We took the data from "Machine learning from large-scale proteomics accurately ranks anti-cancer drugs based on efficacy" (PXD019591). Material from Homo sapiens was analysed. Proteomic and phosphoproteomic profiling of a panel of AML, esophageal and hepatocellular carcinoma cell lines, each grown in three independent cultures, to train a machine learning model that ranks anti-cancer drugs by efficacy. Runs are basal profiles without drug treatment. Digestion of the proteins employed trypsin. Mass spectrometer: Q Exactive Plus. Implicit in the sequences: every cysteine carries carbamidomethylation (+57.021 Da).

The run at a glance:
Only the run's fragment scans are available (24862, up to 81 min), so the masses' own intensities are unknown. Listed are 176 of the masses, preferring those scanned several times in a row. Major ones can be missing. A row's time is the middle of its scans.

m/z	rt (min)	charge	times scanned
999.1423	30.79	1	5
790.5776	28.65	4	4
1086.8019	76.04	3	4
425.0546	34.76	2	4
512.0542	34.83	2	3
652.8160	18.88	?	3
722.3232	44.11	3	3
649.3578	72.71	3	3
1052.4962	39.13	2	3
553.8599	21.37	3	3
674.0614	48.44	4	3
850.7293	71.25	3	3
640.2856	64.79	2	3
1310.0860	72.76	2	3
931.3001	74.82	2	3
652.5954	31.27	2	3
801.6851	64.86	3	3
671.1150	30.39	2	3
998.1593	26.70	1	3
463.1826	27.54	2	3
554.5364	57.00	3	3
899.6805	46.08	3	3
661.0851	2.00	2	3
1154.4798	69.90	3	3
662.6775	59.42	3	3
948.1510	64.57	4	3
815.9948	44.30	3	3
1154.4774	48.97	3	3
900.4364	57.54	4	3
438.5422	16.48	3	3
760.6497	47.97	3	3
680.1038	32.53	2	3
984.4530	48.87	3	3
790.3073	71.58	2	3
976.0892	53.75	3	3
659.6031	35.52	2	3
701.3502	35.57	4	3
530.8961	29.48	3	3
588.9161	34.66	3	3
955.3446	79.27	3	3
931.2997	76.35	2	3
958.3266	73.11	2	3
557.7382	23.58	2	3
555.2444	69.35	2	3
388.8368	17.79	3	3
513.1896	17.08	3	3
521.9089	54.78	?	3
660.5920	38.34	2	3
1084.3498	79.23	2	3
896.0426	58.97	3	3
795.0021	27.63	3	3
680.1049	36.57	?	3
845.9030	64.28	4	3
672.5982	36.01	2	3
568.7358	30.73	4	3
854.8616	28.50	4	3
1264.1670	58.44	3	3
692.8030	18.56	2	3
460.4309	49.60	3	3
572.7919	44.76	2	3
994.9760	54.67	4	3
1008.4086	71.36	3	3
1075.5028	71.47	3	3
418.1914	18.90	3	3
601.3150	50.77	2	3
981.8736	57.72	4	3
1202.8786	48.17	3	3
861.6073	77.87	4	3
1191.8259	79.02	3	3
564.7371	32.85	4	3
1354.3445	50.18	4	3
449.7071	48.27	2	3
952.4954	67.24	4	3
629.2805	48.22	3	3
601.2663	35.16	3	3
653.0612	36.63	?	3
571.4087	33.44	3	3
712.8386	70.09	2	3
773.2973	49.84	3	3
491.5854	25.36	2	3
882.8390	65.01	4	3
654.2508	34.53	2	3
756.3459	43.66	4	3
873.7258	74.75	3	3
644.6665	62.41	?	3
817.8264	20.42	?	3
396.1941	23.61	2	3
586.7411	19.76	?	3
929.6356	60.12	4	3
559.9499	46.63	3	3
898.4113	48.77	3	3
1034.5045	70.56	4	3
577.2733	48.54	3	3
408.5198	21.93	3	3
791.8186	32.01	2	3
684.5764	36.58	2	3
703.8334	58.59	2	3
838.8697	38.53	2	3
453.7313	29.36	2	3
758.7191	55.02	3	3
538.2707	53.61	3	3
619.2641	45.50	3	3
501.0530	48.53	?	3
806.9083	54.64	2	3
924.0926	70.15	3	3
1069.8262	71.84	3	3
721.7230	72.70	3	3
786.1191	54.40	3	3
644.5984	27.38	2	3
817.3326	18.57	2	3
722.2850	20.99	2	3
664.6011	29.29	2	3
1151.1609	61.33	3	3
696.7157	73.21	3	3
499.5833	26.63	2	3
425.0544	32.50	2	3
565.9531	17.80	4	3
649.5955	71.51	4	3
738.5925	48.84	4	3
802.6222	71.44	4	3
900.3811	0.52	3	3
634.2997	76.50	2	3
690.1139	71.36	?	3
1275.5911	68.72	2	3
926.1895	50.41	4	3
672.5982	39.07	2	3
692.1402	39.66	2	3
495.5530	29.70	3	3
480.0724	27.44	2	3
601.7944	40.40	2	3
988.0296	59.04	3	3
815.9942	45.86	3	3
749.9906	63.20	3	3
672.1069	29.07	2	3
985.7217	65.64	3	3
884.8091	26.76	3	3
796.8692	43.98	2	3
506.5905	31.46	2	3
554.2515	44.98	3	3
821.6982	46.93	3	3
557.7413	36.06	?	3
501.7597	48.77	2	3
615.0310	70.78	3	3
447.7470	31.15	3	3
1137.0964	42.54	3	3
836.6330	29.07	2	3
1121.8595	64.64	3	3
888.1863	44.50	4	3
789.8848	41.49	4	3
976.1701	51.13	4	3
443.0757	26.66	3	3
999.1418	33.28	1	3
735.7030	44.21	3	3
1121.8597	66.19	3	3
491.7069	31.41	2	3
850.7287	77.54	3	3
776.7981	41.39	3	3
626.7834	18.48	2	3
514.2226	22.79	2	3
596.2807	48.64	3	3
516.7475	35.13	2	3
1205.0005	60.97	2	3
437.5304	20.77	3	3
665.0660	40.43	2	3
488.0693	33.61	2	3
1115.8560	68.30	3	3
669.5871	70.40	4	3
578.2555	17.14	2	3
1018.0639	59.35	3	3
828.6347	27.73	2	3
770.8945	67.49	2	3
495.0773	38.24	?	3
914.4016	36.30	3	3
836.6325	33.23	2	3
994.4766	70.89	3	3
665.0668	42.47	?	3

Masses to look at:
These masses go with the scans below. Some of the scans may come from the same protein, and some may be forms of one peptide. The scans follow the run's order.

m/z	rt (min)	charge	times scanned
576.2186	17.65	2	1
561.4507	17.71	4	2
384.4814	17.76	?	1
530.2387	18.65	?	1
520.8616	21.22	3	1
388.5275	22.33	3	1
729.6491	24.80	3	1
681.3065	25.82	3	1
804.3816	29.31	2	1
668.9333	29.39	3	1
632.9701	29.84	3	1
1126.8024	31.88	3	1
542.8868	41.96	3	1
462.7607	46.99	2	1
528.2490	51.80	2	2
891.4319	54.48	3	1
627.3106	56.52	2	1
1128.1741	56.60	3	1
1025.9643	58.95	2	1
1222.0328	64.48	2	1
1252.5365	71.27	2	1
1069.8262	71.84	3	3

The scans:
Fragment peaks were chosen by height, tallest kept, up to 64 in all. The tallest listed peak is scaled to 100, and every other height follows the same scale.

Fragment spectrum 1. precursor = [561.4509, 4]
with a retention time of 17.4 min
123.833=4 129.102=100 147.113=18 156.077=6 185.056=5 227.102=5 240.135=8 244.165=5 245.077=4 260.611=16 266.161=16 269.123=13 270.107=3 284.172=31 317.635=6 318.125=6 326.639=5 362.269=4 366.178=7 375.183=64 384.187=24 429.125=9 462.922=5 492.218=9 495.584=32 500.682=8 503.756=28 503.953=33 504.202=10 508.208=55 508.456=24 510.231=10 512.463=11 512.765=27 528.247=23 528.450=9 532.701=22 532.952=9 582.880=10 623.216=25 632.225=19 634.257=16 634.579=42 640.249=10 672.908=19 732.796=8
Interpretation: unknown

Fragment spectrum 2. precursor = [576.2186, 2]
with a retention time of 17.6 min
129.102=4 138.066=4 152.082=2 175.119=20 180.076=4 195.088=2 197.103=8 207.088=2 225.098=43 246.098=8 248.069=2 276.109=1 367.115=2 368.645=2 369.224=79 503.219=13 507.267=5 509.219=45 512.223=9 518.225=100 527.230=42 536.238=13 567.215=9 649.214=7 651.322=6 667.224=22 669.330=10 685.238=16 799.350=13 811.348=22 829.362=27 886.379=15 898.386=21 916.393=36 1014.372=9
Interpretation: HSCSGSS(ph)PPR [likely] / HSCS(ph)GSSPPR [unlikely] / HSCSGS(ph)SPPR [unlikely]
Too few site-determining ions to place the modification firmly.
Source protein: Serine/arginine repetitive matrix protein 2 (SRRM2, Q9UQ35)
Peak annotations (top candidate): y(1) (175.119); a(2) (197.103); b(2)-H2O (207.088); b(2) (225.098); int. SC (248.069); b(3)-H2O (367.115); y(3) (369.224); precursor-H3PO4++ (527.230); precursor-H2O++ (567.215); y(7)-H3PO4 (669.330); b(7)-H3PO4 (685.238); y(8)-H3PO4 (829.362); y(9)-H3PO4 (916.393); y(9) (1014.372)

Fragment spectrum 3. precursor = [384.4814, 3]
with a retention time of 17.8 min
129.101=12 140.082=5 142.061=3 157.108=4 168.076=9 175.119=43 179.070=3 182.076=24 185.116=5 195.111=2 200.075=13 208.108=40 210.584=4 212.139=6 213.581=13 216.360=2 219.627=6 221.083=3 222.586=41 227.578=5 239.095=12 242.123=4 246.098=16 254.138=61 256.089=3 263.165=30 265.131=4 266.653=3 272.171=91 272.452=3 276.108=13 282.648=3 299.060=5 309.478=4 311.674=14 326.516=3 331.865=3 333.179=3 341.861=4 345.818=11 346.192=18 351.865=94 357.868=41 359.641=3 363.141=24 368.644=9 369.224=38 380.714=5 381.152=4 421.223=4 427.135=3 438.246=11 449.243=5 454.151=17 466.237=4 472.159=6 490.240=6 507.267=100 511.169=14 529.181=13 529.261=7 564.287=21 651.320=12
Interpretation: HSCSGSS(ph)PPR [probable] / HSCSGS(ph)SPPR [unlikely]
Too few site-determining ions to place the modification firmly.
Source protein: Serine/arginine repetitive matrix protein 2 (SRRM2, Q9UQ35)
Peak annotations (top candidate): y(1)-H2O (157.108); y(1) (175.119); y(3)++ (185.116); y(4)-H3PO4++ (219.627); b(4)-H2O++ (227.578); b(5)-H2O++ (256.089); y(2) (272.171); y(3) (369.224); y(4)-H3PO4 (438.246); b(4)-H2O (454.151); b(4) (472.159); b(5)-H2O (511.169); b(5) (529.181)

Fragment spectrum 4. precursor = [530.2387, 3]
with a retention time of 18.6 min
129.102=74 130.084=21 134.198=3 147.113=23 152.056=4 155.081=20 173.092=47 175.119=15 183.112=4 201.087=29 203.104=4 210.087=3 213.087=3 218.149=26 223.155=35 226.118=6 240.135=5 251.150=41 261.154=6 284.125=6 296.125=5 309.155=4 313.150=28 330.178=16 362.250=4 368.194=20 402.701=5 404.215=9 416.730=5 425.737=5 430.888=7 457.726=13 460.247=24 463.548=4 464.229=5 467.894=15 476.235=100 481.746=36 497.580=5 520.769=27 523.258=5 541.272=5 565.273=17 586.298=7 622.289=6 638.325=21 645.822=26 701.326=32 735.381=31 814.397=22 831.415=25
Interpretation: AETEKQS(ph)PPHGEAK [confident]
Source protein: Brefeldin A-inhibited guanine nucleotide-exchange protein 1 (ARFGEF1, Q9Y6D6)
Peak annotations: y(1)-H2O (129.102); y(1)-NH3 (130.084); y(1) (147.113); a(2) (173.092); b(2) (201.087); y(2) (218.149); b(3)-H2O (284.125); y(7)++ (368.194); y(8)-H3PO4++ (402.701); y(4) (404.215); y(12)+++ (463.548); precursor-H3PO4+++ (497.580); y(5)-H2O (523.258); y(5) (541.272); y(6) (638.325); y(12)-H3PO4++ (645.822); y(7) (735.381)

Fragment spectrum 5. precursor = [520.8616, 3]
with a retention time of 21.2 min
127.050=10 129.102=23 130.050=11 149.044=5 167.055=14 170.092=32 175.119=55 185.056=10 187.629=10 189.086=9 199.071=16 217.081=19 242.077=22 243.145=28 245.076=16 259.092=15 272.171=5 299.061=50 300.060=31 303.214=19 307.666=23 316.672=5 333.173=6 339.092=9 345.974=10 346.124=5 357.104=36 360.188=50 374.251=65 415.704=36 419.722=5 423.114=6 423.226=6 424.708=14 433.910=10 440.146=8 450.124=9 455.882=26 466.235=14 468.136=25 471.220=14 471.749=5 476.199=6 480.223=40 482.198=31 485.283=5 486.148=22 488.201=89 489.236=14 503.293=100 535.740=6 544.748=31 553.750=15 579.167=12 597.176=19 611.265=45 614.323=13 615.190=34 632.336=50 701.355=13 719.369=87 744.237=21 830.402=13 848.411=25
Interpretation: GS(ph)DDEEESEEAKR [confident]
Source protein: Elongation factor 1-beta (EEF1B2, P24534)
Peak annotations: b(2)-H3PO4 (127.050); y(1) (175.119); y(3)++ (187.629); int. ES-CO (189.086); int. ES-H2O (199.071); int. ES (217.081); b(3)-H3PO4 (242.077); y(4)-H2O++ (243.145); int. DE (245.076); int. EE (259.092); y(2) (303.214); y(5)-H2O++ (307.666); y(5)++ (316.672); int. EES (346.124); b(4)-H3PO4 (357.104); y(6)++ (360.188); y(3) (374.251); y(7)-H2O++ (415.704); y(7)++ (424.708); y(8)-H2O++ (480.223); y(4)-H2O (485.283); b(5)-H3PO4 (486.148); precursor-H3PO4+++ (488.201); y(4) (503.293); y(9)-H2O++ (544.748); y(9)++ (553.750); y(10)++ (611.265); y(5)-H2O (614.323); b(6)-H3PO4 (615.190); y(5) (632.336); y(6)-H2O (701.355); y(6) (719.369); b(7)-H3PO4 (744.237); y(7)-H2O (830.402); y(7) (848.411)

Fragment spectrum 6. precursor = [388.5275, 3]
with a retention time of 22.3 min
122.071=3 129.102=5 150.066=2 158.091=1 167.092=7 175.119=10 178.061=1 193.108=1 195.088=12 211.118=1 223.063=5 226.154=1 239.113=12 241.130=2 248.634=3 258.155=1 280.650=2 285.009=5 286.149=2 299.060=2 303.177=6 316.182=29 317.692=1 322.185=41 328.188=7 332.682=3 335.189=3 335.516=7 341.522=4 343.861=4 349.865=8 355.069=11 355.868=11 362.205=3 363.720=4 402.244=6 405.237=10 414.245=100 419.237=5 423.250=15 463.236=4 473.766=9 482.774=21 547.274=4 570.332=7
Interpretation: THTRVS(ph)VQR [confident]
Source protein: Small ribosomal subunit protein uS5 (RPS2, P15880)
Peak annotations: y(1)-NH3 (158.091); y(1) (175.119); a(2) (211.118); b(2) (239.113); b(4)++ (248.634); int. TR (258.155); y(2)-NH3 (286.149); y(2) (303.177); b(6)-H3PO4++ (332.682); precursor-H3PO4+++ (355.868); y(6)-H3PO4++ (363.720); y(3) (402.244); y(7)-H3PO4++ (414.245); y(7)++ (463.236); y(8)-H3PO4++ (482.774); y(5)-H3PO4 (570.332)

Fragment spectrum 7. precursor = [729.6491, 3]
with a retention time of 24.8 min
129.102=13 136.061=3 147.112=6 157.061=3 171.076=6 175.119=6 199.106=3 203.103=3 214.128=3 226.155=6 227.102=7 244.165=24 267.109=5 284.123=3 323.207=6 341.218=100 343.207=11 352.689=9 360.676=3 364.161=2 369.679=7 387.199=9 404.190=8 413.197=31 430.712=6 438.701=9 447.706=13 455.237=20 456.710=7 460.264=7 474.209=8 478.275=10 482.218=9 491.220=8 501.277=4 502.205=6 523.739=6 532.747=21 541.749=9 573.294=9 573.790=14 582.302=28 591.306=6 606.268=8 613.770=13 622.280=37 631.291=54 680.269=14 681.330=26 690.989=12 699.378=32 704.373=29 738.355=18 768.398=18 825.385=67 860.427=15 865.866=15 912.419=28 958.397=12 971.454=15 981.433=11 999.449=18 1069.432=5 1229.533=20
Interpretation: GRGPSPEGSSSTESS(ph)PEHPPK [confident]
Source protein: Serine/arginine repetitive matrix protein 2 (SRRM2, Q9UQ35)
Peak annotations: y(1)-H2O (129.102); y(1) (147.112); int. PE-CO (199.106); b(2) (214.128); y(2)-H2O (226.155); int. PE (227.102); y(2) (244.165); int. EH (267.109); int. PEG (284.123); y(3)-H2O (323.207); y(3) (341.218); y(6)++ (352.689); b(8)-H2O++ (360.676); int. PEH (364.161); b(8)++ (369.679); y(7)-H3PO4++ (387.199); b(9)-H2O++ (404.190); b(9)++ (413.197); y(8)-H3PO4++ (430.712); b(10)-H2O++ (447.706); b(5) (455.237); b(10)++ (456.710); y(4)-H2O (460.264); y(4) (478.275); b(11)-H2O++ (491.220); b(12)-H2O++ (541.749); b(13)-H2O++ (606.268); b(7) (681.330); y(6) (704.373); b(8) (738.355); b(9) (825.385); y(8)-H3PO4 (860.427); b(10) (912.419); y(8) (958.397); a(11) (971.454); b(11)-H2O (981.433); b(11) (999.449); y(9)-H2O (1069.432); b(13) (1229.533)

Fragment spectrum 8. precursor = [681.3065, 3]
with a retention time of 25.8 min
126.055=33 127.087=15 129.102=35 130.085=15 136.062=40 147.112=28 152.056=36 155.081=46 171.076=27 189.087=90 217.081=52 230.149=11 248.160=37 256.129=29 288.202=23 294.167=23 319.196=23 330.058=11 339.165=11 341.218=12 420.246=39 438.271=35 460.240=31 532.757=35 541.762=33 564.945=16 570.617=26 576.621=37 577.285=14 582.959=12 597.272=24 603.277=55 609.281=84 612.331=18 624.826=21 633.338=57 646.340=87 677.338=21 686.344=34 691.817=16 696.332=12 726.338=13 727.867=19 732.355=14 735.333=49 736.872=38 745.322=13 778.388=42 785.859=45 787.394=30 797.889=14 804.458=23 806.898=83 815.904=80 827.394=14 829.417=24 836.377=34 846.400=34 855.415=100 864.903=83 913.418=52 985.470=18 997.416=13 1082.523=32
Interpretation: SEPGTTSTQRPSS(ph)PETATK [likely] / SEPGTTSTQRPS(ph)SPETATK [unlikely]
Too few site-determining ions to place the modification firmly.
Source protein: Serine/arginine repetitive matrix protein 2 (SRRM2, Q9UQ35)
Peak annotations (top candidate): y(1)-H2O (129.102); y(1)-NH3 (130.085); y(1) (147.112); a(2) (189.087); b(2) (217.081); y(2)-H2O (230.149); y(2) (248.160); int. PGT (256.129); y(3) (319.196); y(4) (420.246); y(17)+++ (609.281); y(6) (646.340); y(13)-H3PO4++ (686.344); y(12)++ (691.817); y(13)++ (735.333); y(14)-H3PO4++ (736.872); y(14)++ (785.859); y(15)-H3PO4++ (787.394); y(16)-H3PO4++ (815.904); y(15)++ (836.377); y(17)++ (913.418); y(9) (997.416)

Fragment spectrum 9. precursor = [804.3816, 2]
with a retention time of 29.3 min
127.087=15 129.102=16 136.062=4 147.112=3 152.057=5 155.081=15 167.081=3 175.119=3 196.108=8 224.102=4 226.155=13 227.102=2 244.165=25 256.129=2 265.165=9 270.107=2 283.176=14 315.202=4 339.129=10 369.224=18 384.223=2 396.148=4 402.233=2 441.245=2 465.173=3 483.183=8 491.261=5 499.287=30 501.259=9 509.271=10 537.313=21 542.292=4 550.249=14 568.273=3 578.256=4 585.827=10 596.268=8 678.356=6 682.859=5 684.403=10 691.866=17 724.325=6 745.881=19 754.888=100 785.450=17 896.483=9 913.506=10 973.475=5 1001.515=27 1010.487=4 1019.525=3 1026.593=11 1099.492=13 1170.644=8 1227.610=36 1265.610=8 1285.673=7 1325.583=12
Interpretation: GPKPEPPGSGS(ph)PAPPR [likely] / GPKPEPPGS(ph)GSPAPPR [unlikely]
Too few site-determining ions to place the modification firmly.
Source protein: G patch domain-containing protein 8 (GPATCH8, Q9UKJ3)
Peak annotations (top candidate): a(2) (127.087); b(2) (155.081); y(1) (175.119); b(3)-H2O (265.165); b(3) (283.176); y(3) (369.224); b(5)-H2O (491.261); y(11)-H3PO4++ (501.259); b(5) (509.271); y(5) (537.313); y(11)++ (550.249); y(14)-H3PO4++ (678.356); b(11)-H3PO4 (973.475); y(11)-H3PO4 (1001.515); y(11) (1099.492); y(13)-H3PO4 (1227.610); y(13) (1325.583)

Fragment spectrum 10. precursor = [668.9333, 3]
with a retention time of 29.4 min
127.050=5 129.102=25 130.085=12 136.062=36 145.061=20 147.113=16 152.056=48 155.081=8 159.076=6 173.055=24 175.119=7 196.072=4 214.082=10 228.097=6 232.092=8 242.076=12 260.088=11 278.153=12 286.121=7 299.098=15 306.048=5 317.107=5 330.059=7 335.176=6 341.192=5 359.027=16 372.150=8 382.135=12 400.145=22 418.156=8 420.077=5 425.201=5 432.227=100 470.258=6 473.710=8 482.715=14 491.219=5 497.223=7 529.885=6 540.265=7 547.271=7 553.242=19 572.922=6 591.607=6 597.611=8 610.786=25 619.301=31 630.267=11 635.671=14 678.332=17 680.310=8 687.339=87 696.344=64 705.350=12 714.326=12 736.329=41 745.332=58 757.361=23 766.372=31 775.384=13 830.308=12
Interpretation: DGSGTPSRHS(ph)LSGSS(ph)PGMK [unlikely] / DGSGTPS(ph)RHSLSGSS(ph)PGMK [unlikely] / DGSGTPSRHS(ph)LSGS(ph)SPGMK [unlikely] / DGSGTPSRHS(ph)LS(ph)GSSPGMK [unlikely]
Too few site-determining ions to place the modification firmly.
Source protein: Serine/arginine repetitive matrix protein 2 (SRRM2, Q9UQ35), if the peptide is right
Peak annotations (top candidate): y(1)-H2O (129.102); y(1)-NH3 (130.085); a(2) (145.061); y(1) (147.113); b(2) (173.055); a(3) (232.092); b(3)-H2O (242.076); b(3) (260.088); y(2) (278.153); int. PGM (286.121); b(4)-H2O (299.098); b(4) (317.107); y(3) (335.176); int. PSR (341.192); b(5)-H2O (400.145); b(5) (418.156); y(4) (432.227); b(10)-H3PO4++ (482.715); y(14)-H3PO4++ (745.332); y(8) (830.308)

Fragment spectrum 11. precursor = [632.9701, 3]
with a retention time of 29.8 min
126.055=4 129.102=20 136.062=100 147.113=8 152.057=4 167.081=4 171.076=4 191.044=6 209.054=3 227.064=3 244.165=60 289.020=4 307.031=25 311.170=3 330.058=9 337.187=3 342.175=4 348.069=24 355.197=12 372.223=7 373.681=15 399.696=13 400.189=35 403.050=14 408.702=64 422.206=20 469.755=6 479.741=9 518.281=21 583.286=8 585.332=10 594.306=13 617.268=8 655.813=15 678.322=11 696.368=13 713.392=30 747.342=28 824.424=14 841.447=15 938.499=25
Interpretation: QSLTHQS(ph)PPQQNVQPK [probable]
Source protein: Bromodomain-containing protein 4 (BRD4, O60885)
Peak annotations: y(1)-H2O (129.102); y(1) (147.113); y(2) (244.165); b(3)-H2O (311.170); int. QNV (342.175); y(3)-NH3 (355.197); y(3) (372.223); y(8)++ (469.755); b(9)-H3PO4++ (479.741); y(9)++ (518.281); y(5) (585.332); b(6)-NH3 (678.322); y(6)-NH3 (696.368); y(6) (713.392); y(7)-NH3 (824.424); y(7) (841.447); y(8) (938.499)

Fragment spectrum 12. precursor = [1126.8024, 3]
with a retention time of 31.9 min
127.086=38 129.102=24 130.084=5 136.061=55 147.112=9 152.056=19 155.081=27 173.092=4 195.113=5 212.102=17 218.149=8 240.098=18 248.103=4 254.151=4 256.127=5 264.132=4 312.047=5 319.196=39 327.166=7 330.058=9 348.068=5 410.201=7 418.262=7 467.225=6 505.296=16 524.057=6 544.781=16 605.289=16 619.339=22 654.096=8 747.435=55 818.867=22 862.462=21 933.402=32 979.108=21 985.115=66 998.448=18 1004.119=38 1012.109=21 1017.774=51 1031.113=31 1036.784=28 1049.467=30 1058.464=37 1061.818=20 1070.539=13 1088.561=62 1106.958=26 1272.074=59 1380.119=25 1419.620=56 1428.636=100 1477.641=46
Interpretation: ATGPPSQNSNIGTGRGS(ph)EGDCS(ph)PEDKNSVTAK [unlikely] / ATGPPSQNS(ph)NIGTGRGSEGDCS(ph)PEDKNSVTAK [unlikely] / ATGPPS(ph)QNSNIGTGRGSEGDCS(ph)PEDKNSVTAK [unlikely] / ATGPPSQNSNIGT(ph)GRGSEGDCS(ph)PEDKNSVTAK [unlikely]
Too few site-determining ions to place the modification firmly.
Source protein: G patch domain-containing protein 8 (GPATCH8, Q9UKJ3), if the peptide is right
Peak annotations (top candidate): y(1)-H2O (129.102); y(1)-NH3 (130.084); y(1) (147.112); b(2)-H2O (155.081); b(2) (173.092); b(3)-H2O (212.102); y(2) (218.149); int. TGP (256.127); y(3) (319.196); b(4) (327.166); int. PPSQ (410.201); y(4) (418.262); y(5) (505.296); y(10)++ (544.781); y(6) (619.339); y(7) (747.435); y(8) (862.462); y(10)-H2O (1070.539); y(10) (1088.561); y(28)-H3PO4++ (1477.641)

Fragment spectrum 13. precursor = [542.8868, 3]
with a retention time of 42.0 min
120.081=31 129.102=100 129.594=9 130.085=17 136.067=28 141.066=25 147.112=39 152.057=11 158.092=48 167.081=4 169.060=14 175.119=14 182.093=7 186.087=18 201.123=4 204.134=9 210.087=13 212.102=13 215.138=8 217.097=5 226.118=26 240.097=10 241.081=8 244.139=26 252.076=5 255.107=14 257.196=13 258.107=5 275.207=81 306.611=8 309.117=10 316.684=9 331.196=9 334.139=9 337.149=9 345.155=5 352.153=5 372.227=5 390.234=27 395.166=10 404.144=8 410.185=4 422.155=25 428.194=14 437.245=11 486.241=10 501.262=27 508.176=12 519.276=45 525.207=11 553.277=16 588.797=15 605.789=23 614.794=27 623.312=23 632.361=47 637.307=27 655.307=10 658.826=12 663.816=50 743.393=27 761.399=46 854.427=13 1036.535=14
Interpretation: NAS(ph)AS(ph)FQELEDKK [confident]
Source protein: DnaJ homolog subfamily C member 2 (DNAJC2, Q99543)
Peak annotations: imm F (120.081); y(1)-H2O (129.102); y(2)-NH3++ (129.594); y(1)-NH3 (130.085); y(1) (147.112); a(2) (158.092); b(2)-NH3 (169.060); b(2) (186.087); int. QE-H2O (240.097); b(3)-H3PO4 (255.107); y(2)-H2O (257.196); int. QE (258.107); y(2) (275.207); y(5)++ (316.684); y(3)-H2O (372.227); y(3) (390.234); y(4)-H2O (501.262); y(4) (519.276); y(9)-H3PO4++ (553.277); y(10)-H3PO4++ (588.797); y(5) (632.361); y(6)-H2O (743.393); y(6) (761.399); y(8) (1036.535)

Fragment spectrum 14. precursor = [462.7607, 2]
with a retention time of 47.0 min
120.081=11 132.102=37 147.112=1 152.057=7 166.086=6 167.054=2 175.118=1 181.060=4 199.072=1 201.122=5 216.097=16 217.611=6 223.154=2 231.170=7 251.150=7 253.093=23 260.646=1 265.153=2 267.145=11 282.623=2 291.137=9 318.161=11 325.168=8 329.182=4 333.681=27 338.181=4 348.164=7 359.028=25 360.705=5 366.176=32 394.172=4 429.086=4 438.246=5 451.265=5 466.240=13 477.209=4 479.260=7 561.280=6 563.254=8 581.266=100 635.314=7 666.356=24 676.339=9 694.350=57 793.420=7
Interpretation: SQIHDIVL [confident]
Source protein: Heat shock cognate 71 kDa protein (HSPA8, P11142)
Peak annotations: y(1) (132.102); b(2)-NH3 (199.072); b(2) (216.097); int. IH-CO (223.154); y(2) (231.170); int. IH (251.150); int. HD (253.093); b(5)-NH3++ (282.623); b(5)++ (291.137); b(3) (329.182); int. IHD (366.176); a(4) (438.246); b(4) (466.240); int. IHDI (479.260); b(5)-H2O (563.254); b(5) (581.266); a(6) (666.356); b(6)-H2O (676.339); b(6) (694.350); b(7) (793.420)

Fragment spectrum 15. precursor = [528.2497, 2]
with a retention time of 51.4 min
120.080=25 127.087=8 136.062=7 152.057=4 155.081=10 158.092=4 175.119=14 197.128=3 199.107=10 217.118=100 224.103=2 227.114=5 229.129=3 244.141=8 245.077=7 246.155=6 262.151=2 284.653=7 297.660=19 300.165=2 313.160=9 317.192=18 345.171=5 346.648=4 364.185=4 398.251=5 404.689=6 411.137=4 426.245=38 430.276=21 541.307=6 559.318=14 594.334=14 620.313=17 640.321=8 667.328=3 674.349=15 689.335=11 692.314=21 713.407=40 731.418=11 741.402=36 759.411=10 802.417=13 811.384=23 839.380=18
Interpretation: SRS(ph)LPAFPT [probable]
Source protein: Lysosomal-trafficking regulator (LYST, Q99698)
Peak annotations: imm F (120.080); y(2)-H2O (199.107); y(2) (217.118); b(2)-NH3 (227.114); b(2) (244.141); b(5)-H3PO4++ (262.151); b(3)-H3PO4 (313.160); y(3) (364.185); b(3) (411.137); b(4)-H3PO4 (426.245); b(6)-H3PO4 (594.334); b(6) (692.314); b(7)-H3PO4 (741.402); a(7) (811.384); b(7) (839.380)

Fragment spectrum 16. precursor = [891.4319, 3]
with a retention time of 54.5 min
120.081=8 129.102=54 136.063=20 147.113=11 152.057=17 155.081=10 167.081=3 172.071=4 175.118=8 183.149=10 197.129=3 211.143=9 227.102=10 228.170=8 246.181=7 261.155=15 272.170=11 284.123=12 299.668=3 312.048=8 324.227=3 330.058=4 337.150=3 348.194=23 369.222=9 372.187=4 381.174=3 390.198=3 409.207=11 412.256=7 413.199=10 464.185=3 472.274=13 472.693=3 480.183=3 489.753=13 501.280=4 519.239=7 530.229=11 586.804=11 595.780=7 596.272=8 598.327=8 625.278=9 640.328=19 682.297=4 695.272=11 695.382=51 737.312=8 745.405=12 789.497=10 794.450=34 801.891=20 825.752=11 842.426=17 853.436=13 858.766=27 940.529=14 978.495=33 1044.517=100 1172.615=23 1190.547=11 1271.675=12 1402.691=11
Interpretation: T(ph)GSDHTNPTSPLLVKPSDLLEENK [unlikely] / TGS(ph)DHTNPTSPLLVKPSDLLEENK [unlikely] / TGSDHT(ph)NPTSPLLVKPSDLLEENK [unlikely] / TGSDHTNPTS(ph)PLLVKPSDLLEENK [unlikely]
Too few site-determining ions to place the modification firmly.
Source protein: RalBP1-associated Eps domain-containing protein 1 (REPS1, Q96D71)
Peak annotations (top candidate): y(1)-H2O (129.102); y(1) (147.113); y(2) (261.155); int. PLL (324.227); y(3)-H2O (372.187); y(3) (390.198); int. VKPS (412.256); int. PSDL (413.199); b(5)-H3PO4 (480.183); y(4) (519.239); y(10)++ (586.804); b(12)-H3PO4++ (595.780); b(7)-H3PO4 (695.272); y(6) (745.405); y(7)-H2O (842.426); precursor-H3PO4+++ (858.766); y(17)++ (940.529); y(9) (1044.517); y(10) (1172.615); b(12)-H3PO4 (1190.547); y(11) (1271.675); b(14)-H3PO4 (1402.691)

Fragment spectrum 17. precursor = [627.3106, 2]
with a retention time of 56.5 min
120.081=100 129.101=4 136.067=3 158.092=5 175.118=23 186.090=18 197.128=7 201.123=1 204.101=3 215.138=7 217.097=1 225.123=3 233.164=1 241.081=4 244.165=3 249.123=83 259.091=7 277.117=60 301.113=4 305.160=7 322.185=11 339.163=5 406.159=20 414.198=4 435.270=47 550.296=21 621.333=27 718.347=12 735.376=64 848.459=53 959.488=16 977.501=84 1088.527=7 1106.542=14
Interpretation: FEELNADLFR [confident]
Source protein: Heat shock cognate 71 kDa protein (HSPA8, P11142) (or a close relative)
Peak annotations: imm F (120.081); y(1)-NH3 (158.092); y(1) (175.118); int. EE-H2O (241.081); a(2) (249.123); int. EE (259.091); b(2) (277.117); int. NAD (301.113); y(2)-NH3 (305.160); y(2) (322.185); b(3) (406.159); int. LNAD (414.198); y(3) (435.270); y(4) (550.296); y(5) (621.333); y(6)-NH3 (718.347); y(6) (735.376); y(7) (848.459); y(8)-H2O (959.488); y(8) (977.501); y(9)-H2O (1088.527); y(9) (1106.542)

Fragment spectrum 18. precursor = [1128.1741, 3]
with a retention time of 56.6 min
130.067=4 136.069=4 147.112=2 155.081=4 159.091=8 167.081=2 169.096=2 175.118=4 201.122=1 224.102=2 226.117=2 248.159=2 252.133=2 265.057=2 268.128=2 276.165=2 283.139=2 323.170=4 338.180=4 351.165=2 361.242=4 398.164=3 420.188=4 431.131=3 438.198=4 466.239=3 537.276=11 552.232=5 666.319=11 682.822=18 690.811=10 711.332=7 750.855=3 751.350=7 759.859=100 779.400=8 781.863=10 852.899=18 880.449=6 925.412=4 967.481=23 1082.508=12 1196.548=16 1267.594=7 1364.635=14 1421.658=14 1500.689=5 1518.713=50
Interpretation: S(ph)PTTSPIYHNGQDLSWPGPANDSTLEAQYR [probable] / SPTTS(ph)PIYHNGQDLSWPGPANDSTLEAQYR [unlikely]
Too few site-determining ions to place the modification firmly.
Source protein: Docking protein 3 (DOK3, Q7L591)
Peak annotations (top candidate): int. PG (155.081); imm W (159.091); b(2)-H3PO4 (167.081); int. PA (169.096); y(1) (175.118); int. LS (201.122); int. GPA (226.117); int. PGP (252.133); b(2) (265.057); b(3)-H3PO4 (268.128); int. PAN (283.139); int. PGPA (323.170); y(2) (338.180); int. PAND (398.164); y(3) (466.239); y(4) (537.276); y(5) (666.319); y(12)++ (682.822); b(13)-H3PO4++ (690.811); y(13)++ (711.332); y(14)-H2O++ (750.855); y(14)-NH3++ (751.350); y(14)++ (759.859); y(6) (779.400); y(15)++ (852.899); y(7) (880.449); y(8) (967.481); y(9) (1082.508); y(10) (1196.548); y(11) (1267.594); y(12) (1364.635); y(13) (1421.658); y(14)-H2O (1500.689); y(14) (1518.713)

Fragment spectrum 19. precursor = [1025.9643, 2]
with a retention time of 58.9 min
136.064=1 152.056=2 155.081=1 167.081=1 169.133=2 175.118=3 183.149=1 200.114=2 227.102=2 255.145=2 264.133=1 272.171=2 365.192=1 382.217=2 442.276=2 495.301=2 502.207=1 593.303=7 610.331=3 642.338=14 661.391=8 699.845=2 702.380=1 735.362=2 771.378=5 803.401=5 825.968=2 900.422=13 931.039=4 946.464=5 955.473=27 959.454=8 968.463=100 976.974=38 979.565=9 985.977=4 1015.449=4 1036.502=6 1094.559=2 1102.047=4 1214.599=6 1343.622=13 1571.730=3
Interpretation: unidentified

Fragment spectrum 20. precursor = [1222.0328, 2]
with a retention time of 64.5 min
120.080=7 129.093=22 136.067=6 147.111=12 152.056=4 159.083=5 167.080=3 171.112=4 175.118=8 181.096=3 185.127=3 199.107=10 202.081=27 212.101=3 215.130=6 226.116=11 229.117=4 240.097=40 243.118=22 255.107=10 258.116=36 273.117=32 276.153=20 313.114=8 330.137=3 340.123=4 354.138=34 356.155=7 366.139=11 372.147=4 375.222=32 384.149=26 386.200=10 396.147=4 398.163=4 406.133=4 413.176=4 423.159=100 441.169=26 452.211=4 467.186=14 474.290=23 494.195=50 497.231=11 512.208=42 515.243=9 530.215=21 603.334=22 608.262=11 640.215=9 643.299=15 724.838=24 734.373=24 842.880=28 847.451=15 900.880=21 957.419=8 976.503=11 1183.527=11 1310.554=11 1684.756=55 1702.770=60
Interpretation: EQNSALPTSS(ph)QDEELMEVVEK [possible] / EQNSALPTS(ph)SQDEELMEVVEK [unlikely] / EQNSALPT(ph)SSQDEELMEVVEK [unlikely]
Too few site-determining ions to place the modification firmly.
Source protein: Serine/arginine repetitive matrix protein 2 (SRRM2, Q9UQ35)
Peak annotations (top candidate): y(1) (147.111); b(2)-H2O (240.097); int. NSA-H2O (255.107); int. NSA (273.117); y(2) (276.153); int. QNS (330.137); b(3)-H2O (354.138); b(3) (372.147); y(3) (375.222); int. NSAL (386.200); b(4)-H2O (441.169); y(4) (474.290); b(5)-H2O (512.208); b(5) (530.215); y(5) (603.334); b(6) (643.299); y(6) (734.373); y(7) (847.451); y(15)++ (900.880); y(16)++ (957.419); y(8) (976.503); y(15)-H3PO4 (1702.770)

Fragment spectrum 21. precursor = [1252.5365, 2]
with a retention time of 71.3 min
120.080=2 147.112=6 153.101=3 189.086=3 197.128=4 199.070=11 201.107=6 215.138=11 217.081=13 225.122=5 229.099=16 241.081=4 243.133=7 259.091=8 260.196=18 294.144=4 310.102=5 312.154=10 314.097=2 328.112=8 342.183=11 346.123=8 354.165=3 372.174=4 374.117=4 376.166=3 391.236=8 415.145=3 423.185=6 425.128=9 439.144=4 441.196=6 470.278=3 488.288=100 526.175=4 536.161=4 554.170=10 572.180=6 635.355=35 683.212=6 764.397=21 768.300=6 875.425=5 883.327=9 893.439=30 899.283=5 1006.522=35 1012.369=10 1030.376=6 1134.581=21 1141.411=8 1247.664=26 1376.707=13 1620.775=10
Interpretation: ELS(ph)EESEDEELQLEEFPMLK [possible] / ELSEES(ph)EDEELQLEEFPMLK [possible]
Too few site-determining ions to place the modification firmly.
Source protein: DnaJ homolog subfamily C member 2 (DNAJC2, Q99543)
Peak annotations (top candidate): imm F (120.080); y(1) (147.112); int. ES-CO (189.086); int. ES-H2O (199.070); int. PM-CO (201.107); a(2) (215.138); int. ES (217.081); b(2)-H2O (225.122); int. PM (229.099); int. EE-H2O (241.081); b(2) (243.133); int. EE (259.091); y(2) (260.196); b(3)-H3PO4 (312.154); int. EES-H2O (328.112); int. PML (342.183); int. EES (346.123); int. EEL-H2O (354.165); int. EEL (372.174); int. EDE (374.117); int. FPM (376.166); y(3) (391.236); b(4)-H3PO4 (441.196); y(4)-H2O (470.278); y(4) (488.288); y(5) (635.355); y(6) (764.397); y(7) (893.439); y(8) (1006.522); b(9)-H3PO4 (1030.376); y(9) (1134.581); y(10) (1247.664); y(11) (1376.707); y(13) (1620.775)

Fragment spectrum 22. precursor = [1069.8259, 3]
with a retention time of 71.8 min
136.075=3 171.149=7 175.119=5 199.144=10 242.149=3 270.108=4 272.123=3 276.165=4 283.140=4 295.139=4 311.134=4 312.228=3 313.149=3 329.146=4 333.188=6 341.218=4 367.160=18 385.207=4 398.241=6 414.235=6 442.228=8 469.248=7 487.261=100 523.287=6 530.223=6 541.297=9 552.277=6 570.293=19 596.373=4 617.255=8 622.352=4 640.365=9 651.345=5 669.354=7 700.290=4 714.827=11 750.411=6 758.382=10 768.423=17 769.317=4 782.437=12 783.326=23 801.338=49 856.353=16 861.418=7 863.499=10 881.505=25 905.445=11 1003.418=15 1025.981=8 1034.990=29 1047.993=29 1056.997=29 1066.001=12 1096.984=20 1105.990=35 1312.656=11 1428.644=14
Interpretation: VVLGDGVQLPPGDYSTT(ph)PGGTLFSTT(ph)PGGTR [possible] / VVLGDGVQLPPGDYS(ph)TTPGGTLFSTT(ph)PGGTR [unlikely] / VVLGDGVQLPPGDYST(ph)TPGGTLFSTT(ph)PGGTR [unlikely] / VVLGDGVQLPPGDY(ph)STTPGGTLFSTT(ph)PGGTR [unlikely]
Too few site-determining ions to place the modification firmly.
Source protein: Eukaryotic translation initiation factor 4E-binding protein 1 (EIF4EBP1, Q13541)
Peak annotations (top candidate): imm Y (136.075); a(2) (171.149); y(1) (175.119); b(2) (199.144); int. QL (242.149); int. PGD (270.108); int. DGV (272.123); y(2) (276.165); b(3) (312.228); int. PGGT (313.149); int. GDGV (329.146); y(3) (333.188); int. VQL (341.218); int. PPGD (367.160); int. VLGD (385.207); int. GVQL (398.241); y(5)-H2O (469.248); y(5) (487.261); b(6)-H2O (523.287); int. PPGDY (530.223); b(6) (541.297); y(6)-H3PO4 (570.293); int. PPGDYS (617.255); b(7)-H2O (622.352); b(7) (640.365); y(14)++ (714.827); b(8)-H2O (750.411); y(8)-H3PO4 (758.382); b(8) (768.423); y(7) (769.317); y(8) (856.353); b(9)-H2O (863.499); b(9) (881.505); y(9)-H3PO4 (905.445); y(9) (1003.418); y(14) (1428.644)

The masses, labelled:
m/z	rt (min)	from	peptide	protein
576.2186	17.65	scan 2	HSCSGSS(ph)PPR (site uncertain)	SRRM2
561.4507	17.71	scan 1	unassigned	-
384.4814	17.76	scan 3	HSCSGSS(ph)PPR (site uncertain)	SRRM2
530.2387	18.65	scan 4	AETEKQS(ph)PPHGEAK	ARFGEF1
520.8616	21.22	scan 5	GS(ph)DDEEESEEAKR	EEF1B2
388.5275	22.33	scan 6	THTRVS(ph)VQR	RPS2
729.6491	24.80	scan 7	GRGPSPEGSSSTESS(ph)PEHPPK	SRRM2
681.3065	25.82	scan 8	SEPGTTSTQRPSS(ph)PETATK (site uncertain)	SRRM2
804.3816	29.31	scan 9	GPKPEPPGSGS(ph)PAPPR (site uncertain)	GPATCH8
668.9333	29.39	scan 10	DGSGTPSRHS(ph)LSGSS(ph)PGMK (only a guess)	SRRM2, if the peptide is right
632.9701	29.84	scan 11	QSLTHQS(ph)PPQQNVQPK	BRD4
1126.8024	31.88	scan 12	ATGPPSQNSNIGTGRGS(ph)EGDCS(ph)PEDKNSVTAK (only a guess)	GPATCH8, if the peptide is right
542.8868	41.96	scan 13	NAS(ph)AS(ph)FQELEDKK	DNAJC2
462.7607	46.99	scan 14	SQIHDIVL	HSPA8
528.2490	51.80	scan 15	SRS(ph)LPAFPT	LYST
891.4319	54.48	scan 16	T(ph)GSDHTNPTSPLLVKPSDLLEENK (site uncertain)	REPS1
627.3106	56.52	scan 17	FEELNADLFR	HSPA8 (or a close relative)
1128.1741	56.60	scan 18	S(ph)PTTSPIYHNGQDLSWPGPANDSTLEAQYR (site uncertain)	DOK3
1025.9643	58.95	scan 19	unassigned	-
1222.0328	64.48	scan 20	EQNSALPTSS(ph)QDEELMEVVEK (site uncertain)	SRRM2
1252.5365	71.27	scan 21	ELS(ph)EESEDEELQLEEFPMLK (site uncertain)	DNAJC2
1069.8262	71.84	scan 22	VVLGDGVQLPPGDYSTT(ph)PGGTLFSTT(ph)PGGTR (site uncertain)	EIF4EBP1

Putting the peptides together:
- Scans 2, 3, 7, 8 and 20: 4 peptides of Serine/arginine repetitive matrix protein 2 (SRRM2, Q9UQ35). These scans cover residues 311-329, 889-898, 1224-1244 and 1644-1664 of its 2752 residues. Scan 10 may belong here too.
- Scans 13 and 21: 2 peptides of DnaJ homolog subfamily C member 2 (DNAJC2, Q99543). These scans cover residues 45-77 of its 621 residues.
- Scans 14 and 17: 2 peptides of Heat shock cognate 71 kDa protein (HSPA8, P11142). These scans cover residues 302-311 and 329-336 of its 646 residues. 1 of the peptides could also come from a close relative.